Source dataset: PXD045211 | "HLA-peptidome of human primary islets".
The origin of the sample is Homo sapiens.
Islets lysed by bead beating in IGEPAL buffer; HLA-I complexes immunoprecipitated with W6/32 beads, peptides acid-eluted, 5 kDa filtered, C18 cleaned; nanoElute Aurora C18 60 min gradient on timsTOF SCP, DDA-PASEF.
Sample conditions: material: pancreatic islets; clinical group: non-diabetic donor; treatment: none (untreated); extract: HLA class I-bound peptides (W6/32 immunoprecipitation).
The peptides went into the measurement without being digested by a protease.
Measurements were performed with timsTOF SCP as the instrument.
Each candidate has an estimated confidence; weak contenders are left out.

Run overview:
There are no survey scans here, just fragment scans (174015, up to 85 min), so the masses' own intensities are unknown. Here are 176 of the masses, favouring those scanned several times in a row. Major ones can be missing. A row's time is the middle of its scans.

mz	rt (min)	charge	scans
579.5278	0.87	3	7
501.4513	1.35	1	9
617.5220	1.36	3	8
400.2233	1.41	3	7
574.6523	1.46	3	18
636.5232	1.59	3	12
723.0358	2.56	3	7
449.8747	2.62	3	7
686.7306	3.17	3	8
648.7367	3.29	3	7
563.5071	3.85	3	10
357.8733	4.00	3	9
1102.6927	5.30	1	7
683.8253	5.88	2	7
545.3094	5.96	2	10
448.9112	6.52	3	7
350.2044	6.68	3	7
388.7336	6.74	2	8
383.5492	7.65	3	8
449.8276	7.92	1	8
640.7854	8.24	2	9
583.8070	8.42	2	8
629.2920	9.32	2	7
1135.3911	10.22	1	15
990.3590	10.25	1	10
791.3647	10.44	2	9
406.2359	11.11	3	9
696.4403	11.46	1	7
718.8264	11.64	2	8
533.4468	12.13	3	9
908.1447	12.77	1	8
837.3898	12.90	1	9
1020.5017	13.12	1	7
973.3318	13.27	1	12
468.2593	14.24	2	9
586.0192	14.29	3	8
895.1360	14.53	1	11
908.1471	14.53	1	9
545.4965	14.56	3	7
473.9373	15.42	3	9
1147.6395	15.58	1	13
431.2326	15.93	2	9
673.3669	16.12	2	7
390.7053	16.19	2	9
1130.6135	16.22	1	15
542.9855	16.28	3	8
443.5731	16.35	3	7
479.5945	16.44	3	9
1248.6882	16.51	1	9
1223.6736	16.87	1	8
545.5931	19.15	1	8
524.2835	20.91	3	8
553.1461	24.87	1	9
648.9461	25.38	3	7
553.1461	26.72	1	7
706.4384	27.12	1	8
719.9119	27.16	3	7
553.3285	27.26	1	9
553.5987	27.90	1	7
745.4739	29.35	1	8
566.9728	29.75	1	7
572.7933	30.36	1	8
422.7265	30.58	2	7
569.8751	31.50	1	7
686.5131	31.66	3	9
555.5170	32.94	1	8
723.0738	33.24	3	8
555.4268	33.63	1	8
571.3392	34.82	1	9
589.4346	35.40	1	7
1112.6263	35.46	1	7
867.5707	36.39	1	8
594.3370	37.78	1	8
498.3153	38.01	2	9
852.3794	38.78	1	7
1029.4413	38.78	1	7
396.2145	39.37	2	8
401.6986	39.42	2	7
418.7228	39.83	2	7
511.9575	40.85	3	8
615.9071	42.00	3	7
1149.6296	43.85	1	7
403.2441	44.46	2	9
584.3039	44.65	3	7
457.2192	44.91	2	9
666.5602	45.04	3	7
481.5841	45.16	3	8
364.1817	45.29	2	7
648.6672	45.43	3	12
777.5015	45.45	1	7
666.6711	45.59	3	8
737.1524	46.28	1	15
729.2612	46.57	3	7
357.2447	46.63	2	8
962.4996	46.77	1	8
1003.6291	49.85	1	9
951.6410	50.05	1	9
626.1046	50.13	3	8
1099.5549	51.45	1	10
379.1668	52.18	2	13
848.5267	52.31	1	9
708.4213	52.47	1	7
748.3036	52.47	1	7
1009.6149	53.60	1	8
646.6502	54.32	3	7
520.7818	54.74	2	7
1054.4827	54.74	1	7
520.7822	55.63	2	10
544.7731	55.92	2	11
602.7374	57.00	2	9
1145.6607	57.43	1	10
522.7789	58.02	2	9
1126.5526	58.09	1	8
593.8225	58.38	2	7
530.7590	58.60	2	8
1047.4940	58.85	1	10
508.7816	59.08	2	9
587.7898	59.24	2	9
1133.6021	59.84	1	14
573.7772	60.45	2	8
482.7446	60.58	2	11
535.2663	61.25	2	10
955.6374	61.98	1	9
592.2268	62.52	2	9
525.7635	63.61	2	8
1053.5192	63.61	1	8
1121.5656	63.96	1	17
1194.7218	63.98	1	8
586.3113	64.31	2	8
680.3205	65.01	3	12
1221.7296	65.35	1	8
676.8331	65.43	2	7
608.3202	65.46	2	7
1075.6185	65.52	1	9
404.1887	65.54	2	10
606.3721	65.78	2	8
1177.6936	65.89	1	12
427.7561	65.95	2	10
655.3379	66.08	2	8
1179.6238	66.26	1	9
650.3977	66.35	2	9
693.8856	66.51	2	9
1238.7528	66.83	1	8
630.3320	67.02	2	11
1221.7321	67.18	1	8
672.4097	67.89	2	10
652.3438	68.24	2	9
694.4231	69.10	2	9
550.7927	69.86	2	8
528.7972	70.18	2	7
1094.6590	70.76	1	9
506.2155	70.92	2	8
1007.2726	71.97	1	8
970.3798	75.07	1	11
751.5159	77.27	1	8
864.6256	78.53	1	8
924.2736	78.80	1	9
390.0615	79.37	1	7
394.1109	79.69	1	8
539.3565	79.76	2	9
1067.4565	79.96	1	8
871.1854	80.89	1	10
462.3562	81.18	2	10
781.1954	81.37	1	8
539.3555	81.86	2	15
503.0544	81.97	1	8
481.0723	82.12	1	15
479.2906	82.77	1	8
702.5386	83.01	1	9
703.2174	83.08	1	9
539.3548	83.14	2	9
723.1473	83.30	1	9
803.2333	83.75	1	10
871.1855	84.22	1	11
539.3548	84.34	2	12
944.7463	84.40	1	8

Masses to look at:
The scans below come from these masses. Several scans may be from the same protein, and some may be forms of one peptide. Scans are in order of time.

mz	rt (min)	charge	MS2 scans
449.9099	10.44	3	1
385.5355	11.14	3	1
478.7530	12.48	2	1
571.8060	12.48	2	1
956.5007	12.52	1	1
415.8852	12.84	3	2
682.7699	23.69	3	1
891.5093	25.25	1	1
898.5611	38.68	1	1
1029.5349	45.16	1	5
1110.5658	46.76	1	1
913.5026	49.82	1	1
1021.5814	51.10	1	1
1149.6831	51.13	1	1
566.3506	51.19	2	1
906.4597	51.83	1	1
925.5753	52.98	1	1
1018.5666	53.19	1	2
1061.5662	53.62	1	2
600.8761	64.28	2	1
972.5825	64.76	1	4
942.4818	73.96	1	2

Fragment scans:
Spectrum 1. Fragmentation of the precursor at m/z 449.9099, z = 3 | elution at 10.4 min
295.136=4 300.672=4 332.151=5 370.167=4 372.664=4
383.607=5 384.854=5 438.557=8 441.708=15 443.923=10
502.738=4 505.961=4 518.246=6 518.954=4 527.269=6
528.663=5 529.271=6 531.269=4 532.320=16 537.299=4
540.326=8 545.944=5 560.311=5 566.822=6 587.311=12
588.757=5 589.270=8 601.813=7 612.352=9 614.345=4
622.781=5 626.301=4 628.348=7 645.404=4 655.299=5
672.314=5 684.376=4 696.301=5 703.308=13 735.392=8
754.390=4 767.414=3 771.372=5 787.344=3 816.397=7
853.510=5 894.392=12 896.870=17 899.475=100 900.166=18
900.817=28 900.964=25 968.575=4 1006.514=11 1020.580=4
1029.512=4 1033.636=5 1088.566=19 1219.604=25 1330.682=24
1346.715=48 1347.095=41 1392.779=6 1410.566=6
Best candidate: KMEEANLASRAK - 85%
From: Splicing factor, arginine/serine-rich 19 (SCAF1, Q9H7N4)
Fragment ions: 532.320: y5+; 645.404: y6+; 1088.566: y10+; 1219.604: y11+; 589.270: b5+; 295.136: b5++; 703.308: b6+; 816.397: b7+

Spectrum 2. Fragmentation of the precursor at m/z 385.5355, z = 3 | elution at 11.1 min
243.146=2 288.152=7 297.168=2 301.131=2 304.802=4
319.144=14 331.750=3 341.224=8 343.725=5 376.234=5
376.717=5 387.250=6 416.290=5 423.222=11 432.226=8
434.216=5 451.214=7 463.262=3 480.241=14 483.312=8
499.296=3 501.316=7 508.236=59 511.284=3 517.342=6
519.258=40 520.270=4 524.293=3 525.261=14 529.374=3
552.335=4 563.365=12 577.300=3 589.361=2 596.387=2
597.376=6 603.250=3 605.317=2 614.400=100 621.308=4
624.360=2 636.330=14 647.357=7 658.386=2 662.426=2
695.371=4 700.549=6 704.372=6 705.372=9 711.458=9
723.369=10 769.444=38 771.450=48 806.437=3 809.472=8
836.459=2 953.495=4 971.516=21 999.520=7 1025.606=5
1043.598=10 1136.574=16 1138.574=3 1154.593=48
Best candidate: RMYGKSLYH - 99%
From: Annexin A11 (ANXA11, P50995)
Fragment ions: 319.144: y2+; 432.226: y3+; 519.258: y4+; 647.357: y5+; 704.372: y6+; 434.216: y7++; 288.152: b2+; 451.214: b3+; 508.236: b4+; 636.330: b5+; 723.369: b6+; 836.459: b7+; 999.520: b8+; 301.131: y2-H2O+; 705.372: b6-H2O+; 423.222: a3+; 480.241: a4+; 695.371: a6+; 971.516: a8+; 1154.593: parent+; 520.270: y4+ isotope

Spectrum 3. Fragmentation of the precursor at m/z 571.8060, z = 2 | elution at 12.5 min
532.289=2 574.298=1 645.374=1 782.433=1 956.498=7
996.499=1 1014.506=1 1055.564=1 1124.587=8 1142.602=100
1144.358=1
Best candidate: SVSSHLFTHK - 90%
From: Zinc finger protein 697 (ZNF697, Q5TEC3)
Fragment ions: 532.289: y4+; 645.374: y5+; 782.433: y6+; 956.498: y8+; 1055.564: y9+; 996.499: b9+; 1142.602: parent+

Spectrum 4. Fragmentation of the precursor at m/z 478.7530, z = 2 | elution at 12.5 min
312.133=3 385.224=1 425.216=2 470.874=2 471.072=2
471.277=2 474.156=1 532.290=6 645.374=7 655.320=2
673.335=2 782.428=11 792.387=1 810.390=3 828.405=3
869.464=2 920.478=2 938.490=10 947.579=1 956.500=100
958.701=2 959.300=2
Relative to scan 3, this peptide measures about 186.11 Da lighter. Shared peaks include scan 3's y4+, y5+ and y6+. Shifted by that mass: scan 3's b9+ to 810.390 (b7+ here), y9+ to 869.464 (y7+ here).
Best candidate: SSHLFTHK - 99%
From: Zinc finger protein 697 (ZNF697, Q5TEC3)
Fragment ions: 385.224: y3+; 532.290: y4+; 645.374: y5+; 782.428: y6+; 869.464: y7+; 312.133: b3+; 425.216: b4+; 673.335: b6+; 810.390: b7+; 655.320: b6-H2O+; 792.387: b7-H2O+; 956.500: parent+

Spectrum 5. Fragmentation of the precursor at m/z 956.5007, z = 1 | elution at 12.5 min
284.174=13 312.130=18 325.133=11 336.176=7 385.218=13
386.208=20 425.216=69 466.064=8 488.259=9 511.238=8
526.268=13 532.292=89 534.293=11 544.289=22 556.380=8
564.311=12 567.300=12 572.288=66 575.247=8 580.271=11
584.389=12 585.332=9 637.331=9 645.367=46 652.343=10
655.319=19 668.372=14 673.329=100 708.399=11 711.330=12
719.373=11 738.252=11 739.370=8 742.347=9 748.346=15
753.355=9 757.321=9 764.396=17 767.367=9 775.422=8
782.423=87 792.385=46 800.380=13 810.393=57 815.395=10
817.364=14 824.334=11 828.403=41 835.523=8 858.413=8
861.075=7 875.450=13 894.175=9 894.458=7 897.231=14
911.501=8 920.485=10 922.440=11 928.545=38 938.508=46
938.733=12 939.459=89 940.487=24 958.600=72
The same neutral mass as scan 4, at another charge and at about the same time. Shared peaks include that scan's b3+, b4+, b6+, b7+, y3+, y4+, y5+ and y6+.
Best candidate: SSHLFTHK - 99%
From: Zinc finger protein 697 (ZNF697, Q5TEC3)
Fragment ions: 284.174: y2+; 385.218: y3+; 532.292: y4+; 645.367: y5+; 782.423: y6+; 312.130: b3+; 425.216: b4+; 572.288: b5+; 673.329: b6+; 810.393: b7+; 764.396: y6-H2O+; 655.319: b6-H2O+; 792.385: b7-H2O+; 544.289: a5+; 938.508: parent-H2O+; 939.459: parent-NH3+

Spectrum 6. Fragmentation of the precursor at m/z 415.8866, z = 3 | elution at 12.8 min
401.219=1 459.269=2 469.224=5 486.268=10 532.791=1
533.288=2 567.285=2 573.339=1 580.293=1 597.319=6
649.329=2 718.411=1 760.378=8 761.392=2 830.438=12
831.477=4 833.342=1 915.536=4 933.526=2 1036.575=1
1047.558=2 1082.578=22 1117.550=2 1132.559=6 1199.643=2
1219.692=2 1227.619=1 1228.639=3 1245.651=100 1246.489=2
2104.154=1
Best candidate: IRSEYKRMY - 99%
From: Annexin A11 (ANXA11, P50995)
Fragment ions: 469.224: y3+; 597.319: y4+; 760.378: y5+; 1132.559: y8+; 486.268: b4+; 649.329: b5+; 933.526: b7+; 532.791: b8++; 580.293: y4-NH3+; 1245.651: parent+; 533.288: b8++ isotope; 761.392: y5+ isotope

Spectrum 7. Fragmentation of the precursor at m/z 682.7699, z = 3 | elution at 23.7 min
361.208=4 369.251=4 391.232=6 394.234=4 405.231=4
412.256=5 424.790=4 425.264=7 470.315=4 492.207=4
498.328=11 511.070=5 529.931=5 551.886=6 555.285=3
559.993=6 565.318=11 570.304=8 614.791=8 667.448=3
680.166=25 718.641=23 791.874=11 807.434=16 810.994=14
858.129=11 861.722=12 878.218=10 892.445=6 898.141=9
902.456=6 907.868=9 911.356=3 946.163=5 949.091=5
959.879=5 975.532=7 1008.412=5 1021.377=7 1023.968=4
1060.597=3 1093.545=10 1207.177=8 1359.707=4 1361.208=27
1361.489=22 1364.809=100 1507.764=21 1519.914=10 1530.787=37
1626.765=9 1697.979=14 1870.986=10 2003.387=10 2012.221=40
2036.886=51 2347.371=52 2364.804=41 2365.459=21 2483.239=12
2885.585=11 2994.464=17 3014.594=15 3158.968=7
Best candidate: not identified

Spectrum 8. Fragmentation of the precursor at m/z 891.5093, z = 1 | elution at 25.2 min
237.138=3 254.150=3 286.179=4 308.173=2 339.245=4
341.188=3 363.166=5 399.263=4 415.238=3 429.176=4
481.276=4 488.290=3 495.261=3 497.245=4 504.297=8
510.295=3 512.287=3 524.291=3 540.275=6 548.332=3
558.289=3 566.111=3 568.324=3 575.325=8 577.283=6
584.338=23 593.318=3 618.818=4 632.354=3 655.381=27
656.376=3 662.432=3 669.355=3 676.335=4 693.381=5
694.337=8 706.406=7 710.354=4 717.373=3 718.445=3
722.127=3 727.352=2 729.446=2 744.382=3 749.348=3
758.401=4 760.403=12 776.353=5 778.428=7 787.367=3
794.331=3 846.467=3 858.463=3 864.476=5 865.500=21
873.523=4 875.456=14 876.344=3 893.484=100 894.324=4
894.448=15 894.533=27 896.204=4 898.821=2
Best candidate: HVAPVAGQL - 98%
From: Solute carrier family 52, riboflavin transporter, member 1 (SLC52A1, Q9NWF4) (or a close relative)
Fragment ions: 584.338: y6+; 655.381: y7+; 237.138: b2+; 308.173: b3+; 504.297: b5+; 575.325: b6+; 632.354: b7+; 760.403: b8+; 873.523: parent-H2O+; 656.376: y7+ isotope

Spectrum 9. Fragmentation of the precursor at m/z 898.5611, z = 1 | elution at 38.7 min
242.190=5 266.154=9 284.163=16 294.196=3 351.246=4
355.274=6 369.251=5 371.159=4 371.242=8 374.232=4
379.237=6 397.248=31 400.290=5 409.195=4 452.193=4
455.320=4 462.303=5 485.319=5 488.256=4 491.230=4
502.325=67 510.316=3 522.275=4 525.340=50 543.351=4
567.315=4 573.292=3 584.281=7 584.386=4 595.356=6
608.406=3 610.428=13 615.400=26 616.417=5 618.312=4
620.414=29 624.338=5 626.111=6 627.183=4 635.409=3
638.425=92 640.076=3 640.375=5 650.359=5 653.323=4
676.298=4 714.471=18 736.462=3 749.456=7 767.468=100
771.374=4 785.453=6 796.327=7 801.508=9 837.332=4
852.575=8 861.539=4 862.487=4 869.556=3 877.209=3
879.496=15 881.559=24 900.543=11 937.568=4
Best candidate: PSVLKLEL - 99%
From: Sorting nexin-14 (SNX14, Q9Y5W7)
Fragment ions: 374.232: y3+; 502.325: y4+; 615.400: y5+; 714.471: y6+; 801.508: y7+; 284.163: b3+; 397.248: b4+; 525.340: b5+; 638.425: b6+; 767.468: b7+; 379.237: b4-H2O+; 620.414: b6-H2O+; 749.456: b7-H2O+; 369.251: a4+; 610.428: a6+; 881.559: parent-NH3+; 242.190: internal LK; 355.274: internal LKL

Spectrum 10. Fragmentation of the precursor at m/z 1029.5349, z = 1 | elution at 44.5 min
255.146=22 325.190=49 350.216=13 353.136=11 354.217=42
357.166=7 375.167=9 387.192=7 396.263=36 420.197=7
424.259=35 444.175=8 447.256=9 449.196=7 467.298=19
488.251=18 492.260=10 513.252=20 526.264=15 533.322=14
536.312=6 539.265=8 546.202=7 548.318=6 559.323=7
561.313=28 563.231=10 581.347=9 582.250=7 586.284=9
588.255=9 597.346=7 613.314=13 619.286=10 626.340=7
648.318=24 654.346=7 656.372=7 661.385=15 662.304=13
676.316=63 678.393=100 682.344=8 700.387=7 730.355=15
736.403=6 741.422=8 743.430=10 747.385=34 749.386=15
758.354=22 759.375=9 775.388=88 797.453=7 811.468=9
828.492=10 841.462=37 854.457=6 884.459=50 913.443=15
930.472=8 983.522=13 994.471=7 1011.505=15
Best candidate: GMYPNLVHV - 99%
From: 3'-5' RNA helicase YTHDC2 (YTHDC2, Q9H6S0)
Fragment ions: 255.146: y2+; 354.217: y3+; 467.298: y4+; 581.347: y5+; 678.393: y6+; 841.462: y7+; 449.196: b4+; 563.231: b5+; 676.316: b6+; 775.388: b7+; 661.385: y6-NH3+; 546.202: b5-NH3+; 758.354: b7-NH3+; 648.318: a6+; 747.385: a7+; 1011.505: parent-H2O+; 325.190: internal PNL; 350.216: internal LVH; 375.167: internal YPN; 424.259: internal PNLV; 488.251: internal YPNL; 561.313: internal PNLVH

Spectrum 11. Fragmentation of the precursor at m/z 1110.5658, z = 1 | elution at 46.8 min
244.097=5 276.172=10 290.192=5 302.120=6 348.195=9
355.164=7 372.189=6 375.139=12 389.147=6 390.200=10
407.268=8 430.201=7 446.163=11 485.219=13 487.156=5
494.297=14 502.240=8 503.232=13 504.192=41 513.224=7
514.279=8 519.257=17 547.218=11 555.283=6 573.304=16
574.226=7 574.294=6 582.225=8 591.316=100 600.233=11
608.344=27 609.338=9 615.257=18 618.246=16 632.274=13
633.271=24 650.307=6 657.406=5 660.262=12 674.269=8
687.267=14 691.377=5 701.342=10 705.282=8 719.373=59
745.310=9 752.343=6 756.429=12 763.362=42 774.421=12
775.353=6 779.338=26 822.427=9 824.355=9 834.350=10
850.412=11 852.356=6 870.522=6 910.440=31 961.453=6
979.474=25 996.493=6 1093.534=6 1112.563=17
Best candidate: SLFKDQMEL - 99%
From: Importin-8 (IPO8, O15397)
Fragment ions: 763.362: y6+; 910.440: y7+; 348.195: b3+; 591.316: b5+; 719.373: b6+; 850.412: b7+; 979.474: b8+; 502.240: y4-H2O+; 503.232: y4-NH3+; 618.246: y5-NH3+; 573.304: b5-H2O+; 574.294: b5-NH3+; 961.453: b8-H2O+; 691.377: a6+; 822.427: a7+; 1093.534: parent-NH3+; 244.097: internal DQ; 276.172: internal FK; 372.189: internal KDQ; 375.139: internal DQM; 389.147: internal QME; 519.257: internal FKDQ
Probably co-isolated: ATGSWDSFLK/1 at m/z 1111.56, with 407.268: y3+; 494.297: y4+; 705.282: b7+; 852.356: b8+

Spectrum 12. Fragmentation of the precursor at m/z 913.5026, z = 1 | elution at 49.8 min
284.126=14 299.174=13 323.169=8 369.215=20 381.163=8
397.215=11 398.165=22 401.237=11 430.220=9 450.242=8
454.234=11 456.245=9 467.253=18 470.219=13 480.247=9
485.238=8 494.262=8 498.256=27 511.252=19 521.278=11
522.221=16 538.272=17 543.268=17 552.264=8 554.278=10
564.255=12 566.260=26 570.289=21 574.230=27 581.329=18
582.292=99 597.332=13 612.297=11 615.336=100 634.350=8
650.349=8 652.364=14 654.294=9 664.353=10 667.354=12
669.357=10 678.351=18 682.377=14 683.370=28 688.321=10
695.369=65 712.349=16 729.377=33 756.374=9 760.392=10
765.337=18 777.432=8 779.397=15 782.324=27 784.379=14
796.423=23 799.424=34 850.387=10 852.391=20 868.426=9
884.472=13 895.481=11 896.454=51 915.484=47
Best candidate: ALNPADITV - 99%
From: Negative elongation factor C/D (NELFCD, Q8IXH7)
Fragment ions: 615.336: y6+; 729.377: y7+; 299.174: b3+; 467.253: b5+; 582.292: b6+; 695.369: b7+; 796.423: b8+; 597.332: y6-H2O+; 712.349: y7-NH3+; 450.242: b5-NH3+; 678.351: b7-NH3+; 779.397: b8-NH3+; 895.481: parent-H2O+; 896.454: parent-NH3+; 284.126: internal PAD; 397.215: internal PADI; 398.165: internal NPAD; 498.256: internal PADIT

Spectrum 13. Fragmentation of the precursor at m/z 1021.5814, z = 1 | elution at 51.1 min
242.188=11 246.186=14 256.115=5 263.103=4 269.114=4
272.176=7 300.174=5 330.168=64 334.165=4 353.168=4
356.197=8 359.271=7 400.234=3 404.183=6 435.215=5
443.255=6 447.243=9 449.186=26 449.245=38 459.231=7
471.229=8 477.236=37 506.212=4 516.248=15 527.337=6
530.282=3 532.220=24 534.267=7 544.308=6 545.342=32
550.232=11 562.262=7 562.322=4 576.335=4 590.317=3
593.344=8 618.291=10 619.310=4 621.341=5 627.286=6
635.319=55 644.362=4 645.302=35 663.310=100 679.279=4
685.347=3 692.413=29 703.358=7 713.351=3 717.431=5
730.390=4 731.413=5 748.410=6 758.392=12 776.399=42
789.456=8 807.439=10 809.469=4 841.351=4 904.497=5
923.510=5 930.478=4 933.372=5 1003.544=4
Best candidate: TIDFWLKV - 99%
From: Endosome/lysosome-associated apoptosis and autophagy regulator 1 (ELAPOR1, Q6UXG2)
Fragment ions: 246.186: y2+; 359.271: y3+; 545.342: y4+; 692.413: y5+; 807.439: y6+; 330.168: b3+; 477.236: b4+; 663.310: b5+; 776.399: b6+; 904.497: b7+; 527.337: y4-H2O+; 459.231: b4-H2O+; 645.302: b5-H2O+; 758.392: b6-H2O+; 449.245: a4+; 635.319: a5+; 748.410: a6+; 1003.544: parent-H2O+; 242.188: internal LK; 263.103: internal DF; 272.176: internal WL-CO; 300.174: internal WL; 447.243: internal FWL; 449.186: internal DFW; 562.262: internal IDFW

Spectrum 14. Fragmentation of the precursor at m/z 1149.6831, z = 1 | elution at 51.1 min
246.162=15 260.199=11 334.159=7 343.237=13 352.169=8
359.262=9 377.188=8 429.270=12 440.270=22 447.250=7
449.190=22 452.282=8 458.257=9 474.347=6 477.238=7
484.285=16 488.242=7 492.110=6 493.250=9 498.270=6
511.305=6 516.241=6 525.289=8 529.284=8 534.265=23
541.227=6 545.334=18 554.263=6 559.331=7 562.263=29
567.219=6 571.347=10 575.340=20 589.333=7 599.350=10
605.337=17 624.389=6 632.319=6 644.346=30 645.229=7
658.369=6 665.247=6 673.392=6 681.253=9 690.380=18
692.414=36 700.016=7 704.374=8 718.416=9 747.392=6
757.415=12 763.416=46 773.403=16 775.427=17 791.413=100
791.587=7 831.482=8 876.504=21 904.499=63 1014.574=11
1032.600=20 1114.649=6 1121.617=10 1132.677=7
Compared with scan 13, the neutral mass is about 128.10 Da heavier. The peaks in common include scan 13's y3+, y4+ and y5+. Shifted by that mass: that scan's b4+ to 605.337 (b5+ here), b5+ to 791.413 (b6+ here), b6+ to 904.499 (b7+ here), b7+ to 1032.600 (b8+ here).
Best candidate: KTIDFWLKV - 99%
From: Endosome/lysosome-associated apoptosis and autophagy regulator 1 (ELAPOR1, Q6UXG2)
Fragment ions: 359.262: y3+; 545.334: y4+; 692.414: y5+; 343.237: b3+; 458.257: b4+; 605.337: b5+; 791.413: b6+; 904.499: b7+; 1032.600: b8+; 440.270: b4-H2O+; 773.403: b6-H2O+; 1014.574: b8-H2O+; 763.416: a6+; 876.504: a7+; 1132.677: parent-NH3+; 449.190: internal DFW; 477.238: internal TIDF; 562.263: internal IDFW; 575.340: internal FWLK

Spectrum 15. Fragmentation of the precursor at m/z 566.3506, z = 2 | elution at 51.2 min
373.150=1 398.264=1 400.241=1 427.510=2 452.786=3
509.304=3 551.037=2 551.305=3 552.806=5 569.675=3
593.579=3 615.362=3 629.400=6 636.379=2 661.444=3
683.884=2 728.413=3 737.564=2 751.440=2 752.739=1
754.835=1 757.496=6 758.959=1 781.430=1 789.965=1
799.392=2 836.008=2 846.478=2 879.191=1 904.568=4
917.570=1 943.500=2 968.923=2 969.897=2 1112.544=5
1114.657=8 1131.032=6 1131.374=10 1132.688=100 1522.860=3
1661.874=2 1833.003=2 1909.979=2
Best candidate: not identified

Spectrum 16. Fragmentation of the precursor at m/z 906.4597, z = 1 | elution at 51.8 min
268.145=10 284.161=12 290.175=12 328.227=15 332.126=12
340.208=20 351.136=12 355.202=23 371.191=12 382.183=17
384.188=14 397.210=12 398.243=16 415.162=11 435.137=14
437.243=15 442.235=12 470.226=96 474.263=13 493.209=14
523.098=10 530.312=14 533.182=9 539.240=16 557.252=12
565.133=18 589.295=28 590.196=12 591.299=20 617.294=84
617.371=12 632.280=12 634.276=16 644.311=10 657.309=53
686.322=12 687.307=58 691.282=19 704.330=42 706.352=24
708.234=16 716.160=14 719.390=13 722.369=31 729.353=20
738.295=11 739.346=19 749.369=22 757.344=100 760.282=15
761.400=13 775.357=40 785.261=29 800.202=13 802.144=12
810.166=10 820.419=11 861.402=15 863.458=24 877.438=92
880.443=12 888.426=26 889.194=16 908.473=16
Best candidate: SPVADFSAI - 90%
From: Epidermal growth factor receptor substrate 15 (EPS15, P42566)
Fragment ions: 290.175: y3+; 437.243: y4+; 722.369: y7+; 284.161: b3+; 355.202: b4+; 470.226: b5+; 617.294: b6+; 704.330: b7+; 775.357: b8+; 686.322: b7-H2O+; 757.344: b8-H2O+; 442.235: a5+; 589.295: a6+; 888.426: parent-H2O+

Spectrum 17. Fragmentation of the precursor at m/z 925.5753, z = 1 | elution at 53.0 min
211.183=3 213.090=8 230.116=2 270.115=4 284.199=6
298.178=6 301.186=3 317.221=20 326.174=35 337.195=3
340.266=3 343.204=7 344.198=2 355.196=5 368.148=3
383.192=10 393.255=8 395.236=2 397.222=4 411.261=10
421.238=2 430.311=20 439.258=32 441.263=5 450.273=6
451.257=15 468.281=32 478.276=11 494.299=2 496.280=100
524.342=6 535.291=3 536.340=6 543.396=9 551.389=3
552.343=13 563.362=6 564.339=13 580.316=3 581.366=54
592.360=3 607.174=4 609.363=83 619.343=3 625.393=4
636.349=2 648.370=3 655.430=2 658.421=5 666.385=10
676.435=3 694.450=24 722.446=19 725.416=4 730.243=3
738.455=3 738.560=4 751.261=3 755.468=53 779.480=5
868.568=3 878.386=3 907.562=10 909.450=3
Best candidate: GLPDLILGK - 99%
From: Epidermal growth factor receptor substrate 15 (EPS15, P42566)
Fragment ions: 317.221: y3+; 430.311: y4+; 543.396: y5+; 658.421: y6+; 755.468: y7+; 868.568: y8+; 383.192: b4+; 496.280: b5+; 609.363: b6+; 722.446: b7+; 779.480: b8+; 738.455: y7-NH3+; 478.276: b5-H2O+; 355.196: a4+; 468.281: a5+; 581.366: a6+; 694.450: a7+; 907.562: parent-H2O+; 213.090: internal PD; 284.199: internal ILG; 326.174: internal LPD; 340.266: internal LIL; 439.258: internal LPDL; 552.343: internal PDLIL

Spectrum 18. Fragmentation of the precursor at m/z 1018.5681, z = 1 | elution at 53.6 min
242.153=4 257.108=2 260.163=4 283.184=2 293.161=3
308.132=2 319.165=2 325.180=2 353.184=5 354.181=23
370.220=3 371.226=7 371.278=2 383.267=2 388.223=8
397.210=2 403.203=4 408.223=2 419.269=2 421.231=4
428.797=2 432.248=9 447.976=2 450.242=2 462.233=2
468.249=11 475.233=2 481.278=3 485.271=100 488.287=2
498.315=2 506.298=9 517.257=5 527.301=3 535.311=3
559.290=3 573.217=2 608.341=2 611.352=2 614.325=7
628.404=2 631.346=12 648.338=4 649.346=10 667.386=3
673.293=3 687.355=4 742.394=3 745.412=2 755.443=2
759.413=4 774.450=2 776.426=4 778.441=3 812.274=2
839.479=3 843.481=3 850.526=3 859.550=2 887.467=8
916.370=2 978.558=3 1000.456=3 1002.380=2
Best candidate: SLLGYPQQI - 99%
From: Partitioning defective 6 homolog beta (PARD6B, Q9BYG5)
Fragment ions: 260.163: y2+; 388.223: y3+; 485.271: y4+; 648.338: y5+; 371.226: b4+; 631.346: b6+; 759.413: b7+; 887.467: b8+; 242.153: y2-H2O+; 468.249: y4-NH3+; 742.394: b7-NH3+; 354.181: internal PQQ

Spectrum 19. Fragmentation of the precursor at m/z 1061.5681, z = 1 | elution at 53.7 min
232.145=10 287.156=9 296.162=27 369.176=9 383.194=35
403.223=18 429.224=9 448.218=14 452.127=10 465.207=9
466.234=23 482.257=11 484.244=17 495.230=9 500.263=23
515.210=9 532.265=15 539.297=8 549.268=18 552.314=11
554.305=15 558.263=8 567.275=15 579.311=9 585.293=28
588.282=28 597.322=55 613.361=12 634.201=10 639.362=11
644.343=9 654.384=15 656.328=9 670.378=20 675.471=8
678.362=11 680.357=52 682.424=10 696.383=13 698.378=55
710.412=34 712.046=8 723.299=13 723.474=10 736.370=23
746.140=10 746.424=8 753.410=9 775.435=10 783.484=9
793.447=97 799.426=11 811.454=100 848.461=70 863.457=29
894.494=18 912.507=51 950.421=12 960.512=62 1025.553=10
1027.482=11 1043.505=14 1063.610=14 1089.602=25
Best candidate: TPPTSTLLTM - 98%
From: RalBP1-associated Eps domain-containing protein 1 (REPS1, Q96D71)
Fragment ions: 863.457: y8+; 960.512: y9+; 296.162: b3+; 484.244: b5+; 585.293: b6+; 698.378: b7+; 811.454: b8+; 912.507: b9+; 466.234: b5-H2O+; 567.275: b6-H2O+; 680.357: b7-H2O+; 793.447: b8-H2O+; 894.494: b9-H2O+; 670.378: a7+; 383.194: internal PPTS; 403.223: internal TSTL; 597.322: internal PPTSTL; 613.361: internal PTSTLL

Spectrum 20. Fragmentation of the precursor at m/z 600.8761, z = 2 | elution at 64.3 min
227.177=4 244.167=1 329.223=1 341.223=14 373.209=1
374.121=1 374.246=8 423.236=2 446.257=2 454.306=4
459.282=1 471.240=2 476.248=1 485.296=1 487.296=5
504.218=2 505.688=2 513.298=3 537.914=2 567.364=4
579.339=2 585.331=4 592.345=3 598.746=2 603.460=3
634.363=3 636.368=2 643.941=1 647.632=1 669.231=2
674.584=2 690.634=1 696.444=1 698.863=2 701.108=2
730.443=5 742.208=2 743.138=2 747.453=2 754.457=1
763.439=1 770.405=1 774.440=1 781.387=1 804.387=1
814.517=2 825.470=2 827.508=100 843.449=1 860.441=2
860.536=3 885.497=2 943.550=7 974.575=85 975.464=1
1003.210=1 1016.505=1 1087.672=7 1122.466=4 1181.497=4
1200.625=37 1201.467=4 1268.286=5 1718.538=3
Best candidate: LLFPYILPPK - 99%
From: Sorting nexin-14 (SNX14, Q9Y5W7)
Fragment ions: 244.167: y2+; 341.223: y3+; 454.306: y4+; 730.443: y6+; 827.508: y7+; 974.575: y8+; 1087.672: y9+; 227.177: b2+; 374.246: b3+; 634.363: b5+; 747.453: b6+; 860.536: b7+; 487.296: internal PYIL

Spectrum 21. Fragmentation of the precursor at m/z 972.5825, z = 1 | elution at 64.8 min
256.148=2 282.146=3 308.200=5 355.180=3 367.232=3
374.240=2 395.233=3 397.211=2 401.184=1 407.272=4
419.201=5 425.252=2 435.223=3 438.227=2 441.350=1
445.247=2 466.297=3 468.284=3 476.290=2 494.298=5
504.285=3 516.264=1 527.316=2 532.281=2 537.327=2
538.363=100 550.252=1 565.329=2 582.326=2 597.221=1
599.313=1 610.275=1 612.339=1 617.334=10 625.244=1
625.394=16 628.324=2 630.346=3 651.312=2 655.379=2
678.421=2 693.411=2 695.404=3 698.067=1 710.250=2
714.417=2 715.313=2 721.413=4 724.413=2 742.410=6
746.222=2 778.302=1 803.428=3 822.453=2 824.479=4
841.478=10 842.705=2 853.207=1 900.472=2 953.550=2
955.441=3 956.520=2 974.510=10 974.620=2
Best candidate: YLASPPLVI - 98%
From: Cytoplasmic aconitate hydratase (ACO1, P21399)
Fragment ions: 538.363: y5+; 625.394: y6+; 435.223: b4+; 532.281: b5+; 742.410: b7+; 841.478: b8+; 678.421: y7-H2O+; 724.413: b7-H2O+; 504.285: a5+; 714.417: a7+; 282.146: internal SPP; 308.200: internal PPL; 395.233: internal SPPL; 407.272: internal PPLV
Probably co-isolated: APWPIGVTM/1 at m/z 971.51, with 355.180: b3+; 617.334: y6+; 721.413: b7+; 822.453: b8+; 900.472: y8+

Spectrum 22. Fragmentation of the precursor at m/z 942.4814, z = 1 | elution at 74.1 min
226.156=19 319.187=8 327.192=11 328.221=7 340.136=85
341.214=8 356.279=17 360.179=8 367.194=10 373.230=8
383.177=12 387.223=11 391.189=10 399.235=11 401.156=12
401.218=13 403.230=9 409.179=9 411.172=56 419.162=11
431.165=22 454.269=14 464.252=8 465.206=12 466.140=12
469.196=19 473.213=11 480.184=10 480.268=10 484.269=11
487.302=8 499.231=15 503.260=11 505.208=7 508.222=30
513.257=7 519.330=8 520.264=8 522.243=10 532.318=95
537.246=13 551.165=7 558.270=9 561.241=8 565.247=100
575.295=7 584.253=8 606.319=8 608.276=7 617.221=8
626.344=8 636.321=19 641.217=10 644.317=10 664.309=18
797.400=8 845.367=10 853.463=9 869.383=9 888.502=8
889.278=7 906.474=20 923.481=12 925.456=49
Best candidate: [Gln->pyro-Glu]-QPMAPGVFL - 99%
From: Lysine-specific demethylase PHF2 (PHF2, O75151)
Fragment ions: 532.318: y5+; 340.136: b3+; 411.172: b4+; 508.222: b5+; 565.247: b6+; 664.309: b7+; 383.177: a4+; 537.246: a6+; 636.321: a7+; 925.456: parent-NH3+; 401.218: internal PGVF

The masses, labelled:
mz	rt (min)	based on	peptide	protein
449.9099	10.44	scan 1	KMEEANLASRAK	SCAF1
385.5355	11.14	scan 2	RMYGKSLYH	ANXA11
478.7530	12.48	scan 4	SSHLFTHK	ZNF697
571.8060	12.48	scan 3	SVSSHLFTHK	ZNF697
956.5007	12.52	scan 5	SSHLFTHK	ZNF697
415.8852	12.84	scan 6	IRSEYKRMY	ANXA11
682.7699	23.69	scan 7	unassigned	-
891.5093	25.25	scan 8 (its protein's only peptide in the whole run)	HVAPVAGQL	SLC52A1 (or a close relative) (rests on one peptide)
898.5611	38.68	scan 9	PSVLKLEL	SNX14
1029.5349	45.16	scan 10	GMYPNLVHV	YTHDC2
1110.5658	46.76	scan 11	SLFKDQMEL	IPO8
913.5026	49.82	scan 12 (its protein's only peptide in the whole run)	ALNPADITV	NELFCD (rests on one peptide)
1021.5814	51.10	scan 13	TIDFWLKV	ELAPOR1
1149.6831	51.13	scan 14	KTIDFWLKV	ELAPOR1
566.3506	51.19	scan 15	unassigned	-
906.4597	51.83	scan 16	SPVADFSAI	EPS15
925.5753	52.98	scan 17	GLPDLILGK	EPS15
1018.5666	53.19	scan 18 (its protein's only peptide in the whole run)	SLLGYPQQI	PARD6B (rests on one peptide)
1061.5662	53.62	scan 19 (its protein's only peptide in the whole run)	TPPTSTLLTM	REPS1 (rests on one peptide)
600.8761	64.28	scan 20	LLFPYILPPK	SNX14
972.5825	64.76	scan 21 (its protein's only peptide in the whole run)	YLASPPLVI	ACO1 (rests on one peptide)
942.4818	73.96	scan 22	[Gln->pyro-Glu]-QPMAPGVFL	PHF2

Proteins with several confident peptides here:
- Scans 2 and 6: 2 peptides of Annexin A11 (ANXA11, P50995). These scans cover residues 469-483 of its 505 residues.
- Scans 3, 4 and 5: 2 peptides of Zinc finger protein 697 (ZNF697, Q5TEC3). These scans cover residues 419-428 of its 545 residues.
- Scans 9 and 20: 2 peptides of Sorting nexin-14 (SNX14, Q9Y5W7). These scans cover residues 250-259 and 330-337 of its 946 residues.
- Scans 13 and 14: 2 peptides of Endosome/lysosome-associated apoptosis and autophagy regulator 1 (ELAPOR1, Q6UXG2). These scans cover residues 903-911 of its 1013 residues.
- Scans 16 and 17: 2 peptides of Epidermal growth factor receptor substrate 15 (EPS15, P42566). These scans cover residues 47-55 and 324-332 of its 896 residues.